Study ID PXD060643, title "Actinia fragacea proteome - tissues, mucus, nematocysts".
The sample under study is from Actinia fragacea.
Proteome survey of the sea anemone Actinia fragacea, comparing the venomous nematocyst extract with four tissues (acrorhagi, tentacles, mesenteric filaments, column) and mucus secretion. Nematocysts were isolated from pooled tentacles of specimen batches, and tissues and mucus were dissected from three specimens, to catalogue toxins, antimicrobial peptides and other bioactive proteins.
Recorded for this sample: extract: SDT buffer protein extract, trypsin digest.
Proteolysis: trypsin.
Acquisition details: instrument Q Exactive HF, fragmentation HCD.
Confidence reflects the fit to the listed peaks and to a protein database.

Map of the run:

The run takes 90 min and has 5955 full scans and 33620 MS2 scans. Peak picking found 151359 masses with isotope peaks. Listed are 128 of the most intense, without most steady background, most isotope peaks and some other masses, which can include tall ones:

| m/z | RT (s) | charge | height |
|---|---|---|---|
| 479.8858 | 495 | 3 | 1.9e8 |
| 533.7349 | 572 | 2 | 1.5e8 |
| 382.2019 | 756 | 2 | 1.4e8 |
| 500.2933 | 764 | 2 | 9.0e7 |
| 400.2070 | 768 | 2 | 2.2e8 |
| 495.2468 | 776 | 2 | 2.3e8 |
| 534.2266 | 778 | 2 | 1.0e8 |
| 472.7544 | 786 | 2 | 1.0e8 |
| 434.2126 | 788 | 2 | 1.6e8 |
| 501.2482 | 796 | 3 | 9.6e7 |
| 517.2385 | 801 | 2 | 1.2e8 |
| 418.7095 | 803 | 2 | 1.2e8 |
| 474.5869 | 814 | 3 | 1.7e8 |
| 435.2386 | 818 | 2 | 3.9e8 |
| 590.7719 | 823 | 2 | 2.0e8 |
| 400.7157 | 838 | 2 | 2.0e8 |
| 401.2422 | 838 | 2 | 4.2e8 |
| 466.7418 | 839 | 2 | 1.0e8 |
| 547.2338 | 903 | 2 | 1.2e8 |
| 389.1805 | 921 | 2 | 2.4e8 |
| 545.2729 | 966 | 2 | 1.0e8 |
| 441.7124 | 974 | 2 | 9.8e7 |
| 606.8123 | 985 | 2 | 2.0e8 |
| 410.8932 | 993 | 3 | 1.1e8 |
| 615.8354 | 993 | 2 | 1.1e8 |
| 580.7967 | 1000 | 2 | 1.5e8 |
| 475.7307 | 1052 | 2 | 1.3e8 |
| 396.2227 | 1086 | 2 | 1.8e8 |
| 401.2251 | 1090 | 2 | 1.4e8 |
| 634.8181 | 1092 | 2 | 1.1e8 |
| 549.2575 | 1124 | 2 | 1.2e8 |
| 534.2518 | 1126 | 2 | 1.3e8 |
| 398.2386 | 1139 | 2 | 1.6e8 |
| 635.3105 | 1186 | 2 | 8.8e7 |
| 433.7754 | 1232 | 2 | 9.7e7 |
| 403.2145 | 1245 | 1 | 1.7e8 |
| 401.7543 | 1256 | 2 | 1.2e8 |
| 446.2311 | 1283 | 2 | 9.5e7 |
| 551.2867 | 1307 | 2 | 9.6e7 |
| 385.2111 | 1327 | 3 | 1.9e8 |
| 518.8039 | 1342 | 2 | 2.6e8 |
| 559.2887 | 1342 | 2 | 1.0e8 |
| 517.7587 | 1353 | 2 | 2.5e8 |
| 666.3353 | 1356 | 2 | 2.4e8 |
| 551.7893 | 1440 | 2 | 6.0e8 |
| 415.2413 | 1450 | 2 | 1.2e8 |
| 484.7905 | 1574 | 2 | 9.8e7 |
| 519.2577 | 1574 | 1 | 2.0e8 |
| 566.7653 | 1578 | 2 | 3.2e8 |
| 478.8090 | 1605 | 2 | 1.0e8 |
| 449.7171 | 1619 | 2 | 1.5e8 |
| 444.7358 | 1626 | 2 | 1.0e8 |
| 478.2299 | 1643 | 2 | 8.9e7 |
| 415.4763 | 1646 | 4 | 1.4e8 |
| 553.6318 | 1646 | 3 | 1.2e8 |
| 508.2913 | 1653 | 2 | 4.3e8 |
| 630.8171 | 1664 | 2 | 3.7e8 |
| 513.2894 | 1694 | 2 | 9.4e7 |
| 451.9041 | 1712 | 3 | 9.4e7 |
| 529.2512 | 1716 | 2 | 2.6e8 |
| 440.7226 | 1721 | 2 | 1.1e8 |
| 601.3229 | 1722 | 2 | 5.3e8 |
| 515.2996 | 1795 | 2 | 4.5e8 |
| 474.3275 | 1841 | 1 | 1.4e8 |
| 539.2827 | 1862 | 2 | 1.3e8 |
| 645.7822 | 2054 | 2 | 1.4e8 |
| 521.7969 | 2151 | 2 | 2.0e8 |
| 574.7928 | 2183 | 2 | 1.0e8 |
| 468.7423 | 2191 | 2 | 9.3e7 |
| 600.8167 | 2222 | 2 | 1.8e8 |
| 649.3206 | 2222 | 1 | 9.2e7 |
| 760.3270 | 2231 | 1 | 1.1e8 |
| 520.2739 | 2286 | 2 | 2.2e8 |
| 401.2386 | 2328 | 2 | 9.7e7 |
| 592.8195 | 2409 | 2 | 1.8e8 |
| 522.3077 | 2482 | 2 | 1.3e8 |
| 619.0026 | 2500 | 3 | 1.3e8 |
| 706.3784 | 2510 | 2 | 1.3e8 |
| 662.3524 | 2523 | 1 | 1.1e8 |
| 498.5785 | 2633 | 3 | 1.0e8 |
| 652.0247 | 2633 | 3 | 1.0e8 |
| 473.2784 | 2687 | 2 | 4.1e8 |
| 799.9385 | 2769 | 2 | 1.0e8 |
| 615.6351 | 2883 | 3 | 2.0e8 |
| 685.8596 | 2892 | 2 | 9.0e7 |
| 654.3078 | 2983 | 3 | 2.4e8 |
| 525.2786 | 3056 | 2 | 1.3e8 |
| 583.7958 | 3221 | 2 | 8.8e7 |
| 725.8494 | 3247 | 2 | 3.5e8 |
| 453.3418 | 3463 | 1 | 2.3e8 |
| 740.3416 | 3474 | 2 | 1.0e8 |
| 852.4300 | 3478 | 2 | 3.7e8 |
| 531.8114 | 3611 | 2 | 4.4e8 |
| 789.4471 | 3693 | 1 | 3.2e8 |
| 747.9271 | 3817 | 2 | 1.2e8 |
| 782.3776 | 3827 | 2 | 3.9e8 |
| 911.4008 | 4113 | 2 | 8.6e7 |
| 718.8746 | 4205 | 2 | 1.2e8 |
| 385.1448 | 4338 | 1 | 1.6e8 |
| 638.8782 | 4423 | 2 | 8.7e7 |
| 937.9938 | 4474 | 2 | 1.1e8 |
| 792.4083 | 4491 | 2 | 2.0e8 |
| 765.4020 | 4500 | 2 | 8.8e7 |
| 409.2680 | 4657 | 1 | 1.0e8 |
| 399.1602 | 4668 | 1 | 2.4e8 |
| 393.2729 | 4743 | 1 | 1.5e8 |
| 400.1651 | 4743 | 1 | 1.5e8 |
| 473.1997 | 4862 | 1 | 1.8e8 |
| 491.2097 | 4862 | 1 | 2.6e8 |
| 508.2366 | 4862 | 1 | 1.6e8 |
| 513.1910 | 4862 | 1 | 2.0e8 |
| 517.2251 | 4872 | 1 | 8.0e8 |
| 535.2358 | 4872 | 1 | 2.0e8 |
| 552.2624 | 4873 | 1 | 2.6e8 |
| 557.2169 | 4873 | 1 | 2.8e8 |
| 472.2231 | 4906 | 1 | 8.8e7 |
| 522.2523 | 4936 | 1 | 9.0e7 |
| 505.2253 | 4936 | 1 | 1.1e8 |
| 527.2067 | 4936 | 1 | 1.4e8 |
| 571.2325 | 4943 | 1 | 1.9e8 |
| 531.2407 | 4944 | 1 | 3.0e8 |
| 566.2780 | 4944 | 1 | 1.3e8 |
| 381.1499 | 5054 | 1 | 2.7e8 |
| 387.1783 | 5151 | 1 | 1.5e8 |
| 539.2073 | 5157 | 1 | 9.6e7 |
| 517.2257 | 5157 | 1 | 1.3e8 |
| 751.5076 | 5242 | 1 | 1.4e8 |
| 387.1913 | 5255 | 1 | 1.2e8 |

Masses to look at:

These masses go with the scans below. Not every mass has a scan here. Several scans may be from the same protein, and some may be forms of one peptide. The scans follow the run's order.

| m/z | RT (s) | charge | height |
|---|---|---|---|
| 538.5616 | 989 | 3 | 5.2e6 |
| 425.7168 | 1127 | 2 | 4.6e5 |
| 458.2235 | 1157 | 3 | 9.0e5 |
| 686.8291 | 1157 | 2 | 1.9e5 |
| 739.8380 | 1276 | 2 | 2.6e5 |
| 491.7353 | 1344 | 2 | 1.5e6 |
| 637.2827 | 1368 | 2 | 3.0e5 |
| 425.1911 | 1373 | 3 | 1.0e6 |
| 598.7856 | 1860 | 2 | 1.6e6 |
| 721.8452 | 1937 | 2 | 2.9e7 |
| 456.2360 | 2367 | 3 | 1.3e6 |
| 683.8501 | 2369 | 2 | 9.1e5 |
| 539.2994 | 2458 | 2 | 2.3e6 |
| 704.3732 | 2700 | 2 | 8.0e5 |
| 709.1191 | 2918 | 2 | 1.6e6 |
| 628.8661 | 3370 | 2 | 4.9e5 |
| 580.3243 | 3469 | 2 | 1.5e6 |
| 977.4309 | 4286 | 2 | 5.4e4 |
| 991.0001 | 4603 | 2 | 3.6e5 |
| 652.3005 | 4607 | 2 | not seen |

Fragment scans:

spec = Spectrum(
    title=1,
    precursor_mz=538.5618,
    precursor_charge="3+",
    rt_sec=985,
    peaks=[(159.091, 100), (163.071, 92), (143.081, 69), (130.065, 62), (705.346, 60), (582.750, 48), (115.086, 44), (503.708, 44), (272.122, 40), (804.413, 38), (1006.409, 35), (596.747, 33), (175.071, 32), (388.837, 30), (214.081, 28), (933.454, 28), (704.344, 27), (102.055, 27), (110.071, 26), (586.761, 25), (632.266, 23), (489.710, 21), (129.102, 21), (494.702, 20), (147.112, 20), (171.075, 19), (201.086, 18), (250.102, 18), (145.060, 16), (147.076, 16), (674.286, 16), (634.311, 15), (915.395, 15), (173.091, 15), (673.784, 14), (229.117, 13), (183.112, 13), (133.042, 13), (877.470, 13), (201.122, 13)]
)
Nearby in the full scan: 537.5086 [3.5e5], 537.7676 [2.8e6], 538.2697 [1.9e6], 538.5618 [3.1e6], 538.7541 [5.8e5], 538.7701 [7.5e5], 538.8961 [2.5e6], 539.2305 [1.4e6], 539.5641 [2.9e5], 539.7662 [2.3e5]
Peptide: AAIHGHDGSC(+57.02)WATSSG
Conf.: probable
Peak labels: {"immonium H": 110.071, "a2": 115.086, "immonium C(cam)": 133.042, "b2": 143.081, "y2-H2O": 145.060, "internal-SS-CO": 147.076, "immonium W": 159.091, "y2": 163.071, "internal-AT": 173.091, "internal-SS": 175.071, "y3": 250.102, "b10-H2O 2+": 494.702, "b10 2+": 503.708, "b11 2+": 596.747, "b12 2+": 632.266, "b13-H2O 2+": 673.784, "b13-H2O 2+ isotope": 674.286, "b10": 1006.409}

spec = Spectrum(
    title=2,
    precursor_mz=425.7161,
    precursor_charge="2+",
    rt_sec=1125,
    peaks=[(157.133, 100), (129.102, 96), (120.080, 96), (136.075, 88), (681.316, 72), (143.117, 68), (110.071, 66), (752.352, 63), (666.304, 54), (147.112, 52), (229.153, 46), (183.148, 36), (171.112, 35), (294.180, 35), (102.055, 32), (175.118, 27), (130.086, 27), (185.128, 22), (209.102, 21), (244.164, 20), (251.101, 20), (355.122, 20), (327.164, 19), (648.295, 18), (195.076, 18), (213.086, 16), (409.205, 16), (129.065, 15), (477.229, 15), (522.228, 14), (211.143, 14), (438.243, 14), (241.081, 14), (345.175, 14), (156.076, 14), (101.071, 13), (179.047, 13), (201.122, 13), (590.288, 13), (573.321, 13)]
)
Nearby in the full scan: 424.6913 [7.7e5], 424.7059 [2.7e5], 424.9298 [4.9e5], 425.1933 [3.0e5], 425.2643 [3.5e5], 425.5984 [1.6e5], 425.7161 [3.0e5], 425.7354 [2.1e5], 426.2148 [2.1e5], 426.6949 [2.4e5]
Peptide: AIEQDFK
Conf.: confident
Peak labels: {"immonium Q": 101.071, "immonium E": 102.055, "immonium F": 120.080, "y1-H2O": 129.102, "y1-NH3": 130.086, "y1": 147.112, "a2": 157.133, "b2": 185.128, "y2": 294.180, "y3": 409.205, "y5-H2O": 648.295, "y5": 666.304}

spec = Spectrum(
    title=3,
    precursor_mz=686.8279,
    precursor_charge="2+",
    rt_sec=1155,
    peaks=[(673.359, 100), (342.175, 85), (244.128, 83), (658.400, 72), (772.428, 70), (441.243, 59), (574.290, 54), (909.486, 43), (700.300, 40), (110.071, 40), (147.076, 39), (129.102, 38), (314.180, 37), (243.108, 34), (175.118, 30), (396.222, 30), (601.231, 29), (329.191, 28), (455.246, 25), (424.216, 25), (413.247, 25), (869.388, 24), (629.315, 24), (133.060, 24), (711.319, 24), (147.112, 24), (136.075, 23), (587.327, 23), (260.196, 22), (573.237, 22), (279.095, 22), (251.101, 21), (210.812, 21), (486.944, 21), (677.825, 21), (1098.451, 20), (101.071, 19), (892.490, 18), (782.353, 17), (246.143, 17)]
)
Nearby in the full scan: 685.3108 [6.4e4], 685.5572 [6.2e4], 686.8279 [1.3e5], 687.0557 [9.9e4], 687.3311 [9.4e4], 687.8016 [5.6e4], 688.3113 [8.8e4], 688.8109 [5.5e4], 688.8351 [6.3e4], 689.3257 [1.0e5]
Peptide: DYGQHVVSGTPGR
Conf.: confident
Peak labels: {"immonium Q": 101.071, "immonium H": 110.071, "immonium Y": 136.075, "y1": 175.118, "internal-VSG": 244.128, "a2": 251.101, "b2": 279.095, "y3": 329.191, "y9 2+": 455.246, "a5": 573.237, "y6": 574.290, "b5": 601.231, "y12 2+": 629.315, "y7": 673.359, "precursor-H2O 2+": 677.825, "b6": 700.300, "y8": 772.428, "y9": 909.486}

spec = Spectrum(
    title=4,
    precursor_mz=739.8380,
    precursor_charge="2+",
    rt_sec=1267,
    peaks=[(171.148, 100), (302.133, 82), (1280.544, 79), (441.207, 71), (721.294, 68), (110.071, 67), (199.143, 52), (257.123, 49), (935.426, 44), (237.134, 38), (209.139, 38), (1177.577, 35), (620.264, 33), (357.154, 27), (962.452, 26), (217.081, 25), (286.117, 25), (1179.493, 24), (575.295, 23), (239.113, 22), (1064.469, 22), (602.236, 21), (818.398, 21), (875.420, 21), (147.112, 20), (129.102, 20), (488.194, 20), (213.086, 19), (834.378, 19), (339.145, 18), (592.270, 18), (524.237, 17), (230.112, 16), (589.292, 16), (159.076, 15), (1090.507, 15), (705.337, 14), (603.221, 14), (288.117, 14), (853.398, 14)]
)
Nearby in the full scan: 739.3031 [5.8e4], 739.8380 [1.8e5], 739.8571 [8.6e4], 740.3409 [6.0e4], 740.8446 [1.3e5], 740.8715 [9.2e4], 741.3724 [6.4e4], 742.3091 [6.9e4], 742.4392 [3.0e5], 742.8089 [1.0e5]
Peptide: VVTDETEDQDLSK
Conf.: probable
Peak labels: {"y1-H2O": 129.102, "y1": 147.112, "a2": 171.148, "b2": 199.143, "y6": 705.337, "y7": 834.378, "y8": 935.426, "y9": 1064.469, "y10": 1179.493, "y11": 1280.544}

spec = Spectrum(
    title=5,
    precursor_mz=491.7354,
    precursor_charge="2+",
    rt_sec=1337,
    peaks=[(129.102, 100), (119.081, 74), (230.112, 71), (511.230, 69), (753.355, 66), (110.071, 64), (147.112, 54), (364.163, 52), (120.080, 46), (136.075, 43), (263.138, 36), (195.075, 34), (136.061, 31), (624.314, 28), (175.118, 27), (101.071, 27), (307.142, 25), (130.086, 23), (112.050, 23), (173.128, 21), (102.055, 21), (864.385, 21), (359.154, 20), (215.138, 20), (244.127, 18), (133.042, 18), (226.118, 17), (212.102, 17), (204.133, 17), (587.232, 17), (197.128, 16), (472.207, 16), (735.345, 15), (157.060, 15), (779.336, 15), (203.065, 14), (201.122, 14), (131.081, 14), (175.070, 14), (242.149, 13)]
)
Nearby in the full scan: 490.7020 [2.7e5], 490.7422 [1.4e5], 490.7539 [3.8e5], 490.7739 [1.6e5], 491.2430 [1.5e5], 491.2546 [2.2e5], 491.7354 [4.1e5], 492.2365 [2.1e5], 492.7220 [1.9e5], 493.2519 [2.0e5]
Peptide: TQEIFGC(+57.02)K
Conf.: probable
Peak labels: {"immonium Q": 101.071, "immonium E": 102.055, "immonium F": 120.080, "y1-H2O": 129.102, "y1-NH3": 130.086, "immonium C(cam)": 133.042, "y1": 147.112, "b2-H2O": 212.102, "b2": 230.112, "y2": 307.142, "b3": 359.154, "y3": 364.163, "y4": 511.230, "y5": 624.314, "y6-H2O": 735.345, "y6": 753.355, "y7-NH3": 864.385}

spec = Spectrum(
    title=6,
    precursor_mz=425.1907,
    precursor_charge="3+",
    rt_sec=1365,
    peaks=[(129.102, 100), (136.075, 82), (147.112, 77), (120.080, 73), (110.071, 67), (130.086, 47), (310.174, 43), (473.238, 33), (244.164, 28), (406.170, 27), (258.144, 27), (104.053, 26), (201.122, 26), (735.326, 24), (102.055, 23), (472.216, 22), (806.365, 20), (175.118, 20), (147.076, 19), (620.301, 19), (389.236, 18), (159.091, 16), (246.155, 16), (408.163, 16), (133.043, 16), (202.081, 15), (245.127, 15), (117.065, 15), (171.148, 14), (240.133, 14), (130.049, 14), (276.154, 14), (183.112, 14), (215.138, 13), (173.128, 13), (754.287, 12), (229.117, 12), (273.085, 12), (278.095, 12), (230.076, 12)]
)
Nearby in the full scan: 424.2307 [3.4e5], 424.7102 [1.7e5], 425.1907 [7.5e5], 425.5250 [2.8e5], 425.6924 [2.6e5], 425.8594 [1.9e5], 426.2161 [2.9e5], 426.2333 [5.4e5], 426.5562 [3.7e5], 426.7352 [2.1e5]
Peptide: SGWHGDNMLEK
Conf.: confident
Peak labels: {"immonium E": 102.055, "immonium M": 104.053, "immonium H": 110.071, "a2": 117.065, "y1-H2O": 129.102, "y1-NH3": 130.086, "y1": 147.112, "immonium W": 159.091, "y2-H2O": 258.144, "y2": 276.154, "y3": 389.236, "y8 2+": 472.216, "b7": 754.287, "y7": 806.365}

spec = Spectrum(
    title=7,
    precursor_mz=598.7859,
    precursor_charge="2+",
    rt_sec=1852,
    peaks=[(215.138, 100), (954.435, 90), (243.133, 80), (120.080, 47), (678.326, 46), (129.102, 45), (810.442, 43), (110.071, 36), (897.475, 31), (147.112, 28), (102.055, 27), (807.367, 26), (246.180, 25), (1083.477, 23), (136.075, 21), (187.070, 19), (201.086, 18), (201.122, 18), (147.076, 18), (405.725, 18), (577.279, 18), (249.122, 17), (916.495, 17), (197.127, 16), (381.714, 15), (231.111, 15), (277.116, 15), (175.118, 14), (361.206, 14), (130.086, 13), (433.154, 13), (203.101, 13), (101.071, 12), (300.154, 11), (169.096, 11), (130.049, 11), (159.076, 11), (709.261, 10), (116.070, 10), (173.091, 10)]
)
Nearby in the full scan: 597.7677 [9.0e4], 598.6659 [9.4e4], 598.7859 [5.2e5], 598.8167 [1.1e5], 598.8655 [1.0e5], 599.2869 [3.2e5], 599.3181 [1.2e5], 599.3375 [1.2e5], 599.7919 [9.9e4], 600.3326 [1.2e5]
Peptide: IEFETSEDVK
Conf.: confident
Peak labels: {"immonium E": 102.055, "immonium F": 120.080, "y1-H2O": 129.102, "y1-NH3": 130.086, "y1": 147.112, "a2": 215.138, "b2": 243.133, "y2": 246.180, "internal-EF-CO": 249.122, "internal-EF": 277.116, "y3": 361.206, "internal-TSED": 433.154, "y5": 577.279, "y6": 678.326, "y7": 807.367, "y8": 954.435, "y9": 1083.477}

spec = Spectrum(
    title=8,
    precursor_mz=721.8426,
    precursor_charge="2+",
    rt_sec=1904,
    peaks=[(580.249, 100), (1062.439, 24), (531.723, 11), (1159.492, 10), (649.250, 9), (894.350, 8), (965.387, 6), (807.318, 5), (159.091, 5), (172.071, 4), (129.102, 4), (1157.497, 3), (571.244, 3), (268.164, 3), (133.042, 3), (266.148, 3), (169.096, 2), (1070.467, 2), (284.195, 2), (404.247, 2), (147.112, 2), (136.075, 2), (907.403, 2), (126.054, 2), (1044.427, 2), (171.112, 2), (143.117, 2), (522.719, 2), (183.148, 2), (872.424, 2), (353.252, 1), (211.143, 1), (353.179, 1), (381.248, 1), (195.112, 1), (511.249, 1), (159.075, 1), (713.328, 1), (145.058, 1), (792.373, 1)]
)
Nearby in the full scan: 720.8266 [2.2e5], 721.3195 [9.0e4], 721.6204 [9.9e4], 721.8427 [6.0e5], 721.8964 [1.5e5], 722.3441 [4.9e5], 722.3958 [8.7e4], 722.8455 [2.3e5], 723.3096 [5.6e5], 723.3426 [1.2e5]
Peptide: none found

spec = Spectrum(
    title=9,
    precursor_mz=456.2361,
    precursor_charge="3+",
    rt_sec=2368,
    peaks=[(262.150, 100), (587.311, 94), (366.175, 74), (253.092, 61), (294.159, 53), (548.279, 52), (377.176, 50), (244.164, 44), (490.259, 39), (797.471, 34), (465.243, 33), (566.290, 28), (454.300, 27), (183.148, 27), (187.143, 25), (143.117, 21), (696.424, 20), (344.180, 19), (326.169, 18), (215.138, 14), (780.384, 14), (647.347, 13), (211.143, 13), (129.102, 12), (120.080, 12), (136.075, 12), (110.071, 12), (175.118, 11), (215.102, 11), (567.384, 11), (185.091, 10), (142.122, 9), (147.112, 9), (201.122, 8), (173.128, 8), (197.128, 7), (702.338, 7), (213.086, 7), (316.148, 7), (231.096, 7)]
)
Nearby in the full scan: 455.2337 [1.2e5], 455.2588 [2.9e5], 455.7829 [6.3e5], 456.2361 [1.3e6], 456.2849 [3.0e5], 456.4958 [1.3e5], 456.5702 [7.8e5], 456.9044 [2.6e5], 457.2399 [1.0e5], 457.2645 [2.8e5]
Peptide: DHLVTVDPLDSR
Conf.: confident
Peak labels: {"immonium H": 110.071, "internal-VT-CO": 173.128, "y1": 175.118, "internal-PL-CO": 183.148, "internal-DP-CO": 185.091, "internal-VT": 201.122, "internal-PL": 211.143, "internal-DP": 213.086, "internal-VD": 215.102, "b2": 253.092, "y2": 262.150, "y5 2+": 294.159, "internal-TVD": 316.148, "internal-DPL": 326.169, "b3": 366.175, "y3": 377.176, "b4": 465.243, "y4": 490.259, "b5-H2O": 548.279, "b5": 566.290, "y5": 587.311, "b6-H2O": 647.347, "y6": 702.338, "b7": 780.384}

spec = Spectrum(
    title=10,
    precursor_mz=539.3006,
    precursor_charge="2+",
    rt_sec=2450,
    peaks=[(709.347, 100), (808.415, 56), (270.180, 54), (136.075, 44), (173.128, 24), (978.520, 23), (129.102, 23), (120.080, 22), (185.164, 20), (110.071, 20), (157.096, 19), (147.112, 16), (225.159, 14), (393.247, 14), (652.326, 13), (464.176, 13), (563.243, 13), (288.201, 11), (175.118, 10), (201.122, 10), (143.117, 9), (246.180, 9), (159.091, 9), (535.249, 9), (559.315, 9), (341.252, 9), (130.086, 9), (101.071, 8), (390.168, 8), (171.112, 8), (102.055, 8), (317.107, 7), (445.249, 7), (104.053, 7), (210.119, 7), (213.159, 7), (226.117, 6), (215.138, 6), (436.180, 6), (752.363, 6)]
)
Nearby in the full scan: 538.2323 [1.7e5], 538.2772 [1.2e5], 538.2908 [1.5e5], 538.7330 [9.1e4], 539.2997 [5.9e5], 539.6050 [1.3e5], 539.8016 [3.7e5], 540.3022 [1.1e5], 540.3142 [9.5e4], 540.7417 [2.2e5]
Peptide: VGLVGGSDFVK
Conf.: confident
Peak labels: {"immonium F": 120.080, "a2": 129.102, "y1-NH3": 130.086, "internal-GL-CO": 143.117, "y1": 147.112, "b2": 157.096, "internal-GL": 171.112, "internal-LV-CO": 185.164, "internal-LV": 213.159, "y2": 246.180, "b3": 270.180, "internal-GGSD": 317.107, "y3": 393.247, "y6": 652.326, "y7": 709.347, "y8": 808.415, "y10": 978.520}

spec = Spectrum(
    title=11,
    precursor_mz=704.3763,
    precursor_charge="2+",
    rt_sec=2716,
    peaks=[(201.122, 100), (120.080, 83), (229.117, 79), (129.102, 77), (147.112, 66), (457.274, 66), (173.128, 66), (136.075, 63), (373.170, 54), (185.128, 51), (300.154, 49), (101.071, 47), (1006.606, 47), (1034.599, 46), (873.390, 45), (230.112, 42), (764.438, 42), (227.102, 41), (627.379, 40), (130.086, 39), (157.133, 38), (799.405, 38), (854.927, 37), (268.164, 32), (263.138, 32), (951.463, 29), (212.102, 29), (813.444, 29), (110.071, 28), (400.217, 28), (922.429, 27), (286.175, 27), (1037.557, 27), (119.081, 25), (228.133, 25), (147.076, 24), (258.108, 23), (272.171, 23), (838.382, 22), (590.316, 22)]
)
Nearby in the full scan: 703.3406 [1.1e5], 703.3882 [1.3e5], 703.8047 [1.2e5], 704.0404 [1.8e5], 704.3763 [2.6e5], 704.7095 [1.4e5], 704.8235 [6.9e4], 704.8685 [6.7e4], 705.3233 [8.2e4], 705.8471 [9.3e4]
Peptide: DLAAC(+57.02)IHGLPNVK
Conf.: probable
Peak labels: {"immonium H": 110.071, "y1-H2O": 129.102, "y1-NH3": 130.086, "y1": 147.112, "a2": 201.122, "b2": 229.117, "internal-GLP": 268.164, "b3": 300.154, "y4": 457.274, "y11 2+": 590.316, "y6": 627.379, "y7": 764.438, "b8": 838.382, "b9": 951.463, "y9": 1037.557}

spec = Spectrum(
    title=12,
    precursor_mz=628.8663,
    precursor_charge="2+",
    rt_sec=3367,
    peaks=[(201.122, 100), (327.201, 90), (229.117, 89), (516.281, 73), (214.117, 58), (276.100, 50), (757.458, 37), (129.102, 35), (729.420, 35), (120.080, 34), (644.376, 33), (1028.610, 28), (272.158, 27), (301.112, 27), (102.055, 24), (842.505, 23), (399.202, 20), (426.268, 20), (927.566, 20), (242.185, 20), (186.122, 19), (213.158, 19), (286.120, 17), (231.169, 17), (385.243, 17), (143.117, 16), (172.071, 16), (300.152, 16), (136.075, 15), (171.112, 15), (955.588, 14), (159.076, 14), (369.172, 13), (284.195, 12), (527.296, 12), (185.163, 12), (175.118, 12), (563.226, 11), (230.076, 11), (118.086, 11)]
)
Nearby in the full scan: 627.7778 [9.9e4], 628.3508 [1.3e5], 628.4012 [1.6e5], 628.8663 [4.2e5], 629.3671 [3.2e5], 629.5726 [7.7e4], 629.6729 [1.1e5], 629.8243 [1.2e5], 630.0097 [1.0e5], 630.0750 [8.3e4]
Peptide: VETGILKPGMLV
Conf.: confident
Peak labels: {"immonium E": 102.055, "y1": 118.086, "a2": 201.122, "y2-H2O": 213.158, "b2": 229.117, "y2": 231.169, "internal-TGI": 272.158, "internal-GIL": 284.195, "internal-PGM": 286.120, "b4-H2O": 369.172, "internal-TGIL": 385.243, "internal-PGML": 399.202, "y5": 516.281, "y6": 644.376, "y7": 757.458, "y9": 927.566, "y10": 1028.610}

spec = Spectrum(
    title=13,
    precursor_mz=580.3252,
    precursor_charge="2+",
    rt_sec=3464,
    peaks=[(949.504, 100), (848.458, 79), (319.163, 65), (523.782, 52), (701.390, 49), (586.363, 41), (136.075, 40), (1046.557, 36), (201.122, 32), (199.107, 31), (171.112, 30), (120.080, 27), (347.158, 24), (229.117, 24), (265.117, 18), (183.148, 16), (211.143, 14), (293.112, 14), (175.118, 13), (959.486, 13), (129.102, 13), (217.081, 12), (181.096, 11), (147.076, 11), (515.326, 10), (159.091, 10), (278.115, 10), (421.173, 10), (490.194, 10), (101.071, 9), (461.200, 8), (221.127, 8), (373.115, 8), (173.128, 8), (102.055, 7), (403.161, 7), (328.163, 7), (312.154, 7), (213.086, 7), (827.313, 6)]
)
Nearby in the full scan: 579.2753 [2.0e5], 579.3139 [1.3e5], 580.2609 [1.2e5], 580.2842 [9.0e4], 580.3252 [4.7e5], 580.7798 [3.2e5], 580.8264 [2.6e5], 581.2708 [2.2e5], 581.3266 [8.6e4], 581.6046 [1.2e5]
Peptide: IPTFDALNLR
Conf.: confident
Peak labels: {"immonium F": 120.080, "internal-PT-CO": 171.112, "y1": 175.118, "internal-PT-H2O": 181.096, "a2": 183.148, "internal-PT": 199.107, "b2": 211.143, "internal-PTFD": 461.200, "y4": 515.326, "y9 2+": 523.782, "y5": 586.363, "y6": 701.390, "y7": 848.458, "y8": 949.504, "y9": 1046.557}

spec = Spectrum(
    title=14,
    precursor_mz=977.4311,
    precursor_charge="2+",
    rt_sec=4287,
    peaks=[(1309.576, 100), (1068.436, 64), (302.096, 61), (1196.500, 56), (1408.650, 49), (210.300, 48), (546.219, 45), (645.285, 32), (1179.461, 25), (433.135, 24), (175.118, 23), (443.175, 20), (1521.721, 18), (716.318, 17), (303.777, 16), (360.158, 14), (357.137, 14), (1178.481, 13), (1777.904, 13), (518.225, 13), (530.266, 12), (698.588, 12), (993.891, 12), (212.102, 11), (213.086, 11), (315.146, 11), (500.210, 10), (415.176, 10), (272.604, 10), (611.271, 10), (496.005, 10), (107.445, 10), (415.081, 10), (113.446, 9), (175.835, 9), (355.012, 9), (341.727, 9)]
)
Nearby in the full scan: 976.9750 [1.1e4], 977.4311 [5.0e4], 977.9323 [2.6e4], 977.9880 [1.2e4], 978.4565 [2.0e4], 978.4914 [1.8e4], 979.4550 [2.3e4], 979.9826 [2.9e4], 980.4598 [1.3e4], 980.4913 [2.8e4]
Peptide: DADMLVLQNC(+57.02)DELFDR
Conf.: probable
Peak labels: {"y1": 175.118, "b3": 302.096, "internal-DML": 360.158, "b4": 433.135, "a5": 518.225, "b5": 546.219, "b6": 645.285, "y8": 1068.436, "y9-H2O": 1178.481, "y9-NH3": 1179.461, "y9": 1196.500, "y10": 1309.576, "y11": 1408.650, "y12": 1521.721}

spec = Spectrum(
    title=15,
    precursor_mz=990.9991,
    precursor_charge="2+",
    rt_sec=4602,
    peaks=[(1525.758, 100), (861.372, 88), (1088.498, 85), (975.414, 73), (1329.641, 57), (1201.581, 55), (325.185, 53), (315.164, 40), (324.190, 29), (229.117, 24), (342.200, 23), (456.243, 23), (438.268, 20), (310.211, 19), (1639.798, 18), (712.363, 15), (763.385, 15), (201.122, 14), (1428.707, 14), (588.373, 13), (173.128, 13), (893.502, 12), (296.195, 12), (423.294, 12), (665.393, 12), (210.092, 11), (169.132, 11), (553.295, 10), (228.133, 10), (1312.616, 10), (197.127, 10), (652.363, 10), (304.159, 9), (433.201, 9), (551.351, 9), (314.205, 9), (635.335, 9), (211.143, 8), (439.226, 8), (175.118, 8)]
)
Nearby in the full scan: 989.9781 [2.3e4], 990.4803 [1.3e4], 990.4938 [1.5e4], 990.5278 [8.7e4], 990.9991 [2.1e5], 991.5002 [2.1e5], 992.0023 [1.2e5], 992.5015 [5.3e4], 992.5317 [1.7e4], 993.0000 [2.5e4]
Peptide: (+42.01)-VSLNPVQILNPMAEEER
Conf.: confident
Peak labels: {"internal-PV-CO": 169.132, "y1": 175.118, "internal-PV": 197.127, "a2": 201.122, "internal-LN": 228.133, "b2": 229.117, "y2": 304.159, "a3": 314.205, "internal-SLN": 315.164, "b3-H2O": 324.190, "internal-LNP": 325.185, "b3": 342.200, "y3": 433.201, "internal-PVQI": 438.268, "internal-NPVQ": 439.226, "b4": 456.243, "internal-PVQIL": 551.351, "b5": 553.295, "b6-NH3": 635.335, "b6": 652.363, "internal-PVQILN": 665.393, "y13 2+": 763.385, "y7": 861.372, "b8": 893.502, "y8": 975.414, "y9": 1088.498, "y10": 1201.581, "y11-NH3": 1312.616, "y11": 1329.641, "y12": 1428.707, "y13": 1525.758, "y14": 1639.798}

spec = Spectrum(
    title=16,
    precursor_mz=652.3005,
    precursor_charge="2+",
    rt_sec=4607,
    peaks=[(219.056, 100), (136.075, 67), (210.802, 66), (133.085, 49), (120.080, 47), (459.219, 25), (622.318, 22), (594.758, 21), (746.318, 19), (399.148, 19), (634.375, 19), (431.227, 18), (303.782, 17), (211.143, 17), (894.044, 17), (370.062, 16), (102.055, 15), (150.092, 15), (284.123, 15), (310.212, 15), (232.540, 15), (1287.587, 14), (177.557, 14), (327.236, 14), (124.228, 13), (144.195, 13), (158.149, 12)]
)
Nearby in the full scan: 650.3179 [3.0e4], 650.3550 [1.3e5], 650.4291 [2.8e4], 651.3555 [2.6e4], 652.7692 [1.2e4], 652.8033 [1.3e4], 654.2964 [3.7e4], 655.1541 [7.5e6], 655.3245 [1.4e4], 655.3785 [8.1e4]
Peptide: no reliable match

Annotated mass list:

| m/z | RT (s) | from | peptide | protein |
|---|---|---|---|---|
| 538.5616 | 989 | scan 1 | AAIHGHDGSC(+57.02)WATSSG | Profilin (A0A6P8IC35) |
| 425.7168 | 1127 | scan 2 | AIEQDFK | WD repeat-containing protein 63-like isoform X1 (A0A6P8IM32) |
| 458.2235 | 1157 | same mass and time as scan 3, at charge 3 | DYGQHVVSGTPGR | RNA helicase (A0A6P8IMB1) |
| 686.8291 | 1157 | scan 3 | DYGQHVVSGTPGR | RNA helicase (A0A6P8IMB1) |
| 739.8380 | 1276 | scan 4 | VVTDETEDQDLSK | RNA helicase (A0A6P8IMB1) |
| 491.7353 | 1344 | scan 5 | TQEIFGC(+57.02)K | WD repeat-containing protein 63-like isoform X1 (A0A6P8IM32) |
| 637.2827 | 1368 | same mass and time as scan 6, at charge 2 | SGWHGDNMLEK | Elongation factor 1-alpha (A0A6P8HMH9) |
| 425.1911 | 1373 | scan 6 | SGWHGDNMLEK | Elongation factor 1-alpha (A0A6P8HMH9) |
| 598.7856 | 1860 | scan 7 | IEFETSEDVK | RNA helicase (A0A6P8IMB1) |
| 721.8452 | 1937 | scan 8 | unknown | - |
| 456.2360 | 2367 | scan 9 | DHLVTVDPLDSR | glycogenin glucosyltransferase (A0A6P8HJB6) |
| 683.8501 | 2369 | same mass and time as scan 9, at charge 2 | DHLVTVDPLDSR | glycogenin glucosyltransferase (A0A6P8HJB6) |
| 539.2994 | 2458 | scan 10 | VGLVGGSDFVK | Phosphomannomutase (A0A6P8HNG2) |
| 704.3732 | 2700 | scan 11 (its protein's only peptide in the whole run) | DLAAC(+57.02)IHGLPNVK | Isocitrate dehydrogenase [NADP] (A0A6P8IQ88) (rests on one peptide) |
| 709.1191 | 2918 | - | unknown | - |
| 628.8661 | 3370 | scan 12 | VETGILKPGMLV | Elongation factor 1-alpha (A0A6P8HMH9) |
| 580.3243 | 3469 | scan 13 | IPTFDALNLR | RNA helicase (A0A6P8IMB1) |
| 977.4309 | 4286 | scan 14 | DADMLVLQNC(+57.02)DELFDR | glycogenin glucosyltransferase (A0A6P8HJB6) |
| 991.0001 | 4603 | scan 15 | (+42.01)-VSLNPVQILNPMAEEER | T-complex protein 1 subunit beta (A0A6P8HHW9) |
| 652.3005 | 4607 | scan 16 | unknown | - |

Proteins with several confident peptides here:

- Scans 2 and 5: 2 peptides of WD repeat-containing protein 63-like isoform X1 (LOC116302680, A0A6P8IM32, Actinia tenebrosa). These scans cover residues 36-43 and 61-67 of its 872 residues.
- Scans 3, 4, 7 and 13: 4 peptides of RNA helicase (LOC116302716, A0A6P8IMB1, Actinia tenebrosa). These scans cover residues 10-32, 34-43 and 151-163 of its 408 residues.
- Scans 6 and 12: 2 peptides of Elongation factor 1-alpha (LOC116294151, A0A6P8HMH9, Actinia tenebrosa). These scans cover residues 202-212 and 276-287 of its 471 residues.
- Scans 9 and 14: 2 peptides of glycogenin glucosyltransferase (LOC116291870, A0A6P8HJB6, Actinia tenebrosa). These scans cover residues 61-72 and 107-122 of its 446 residues.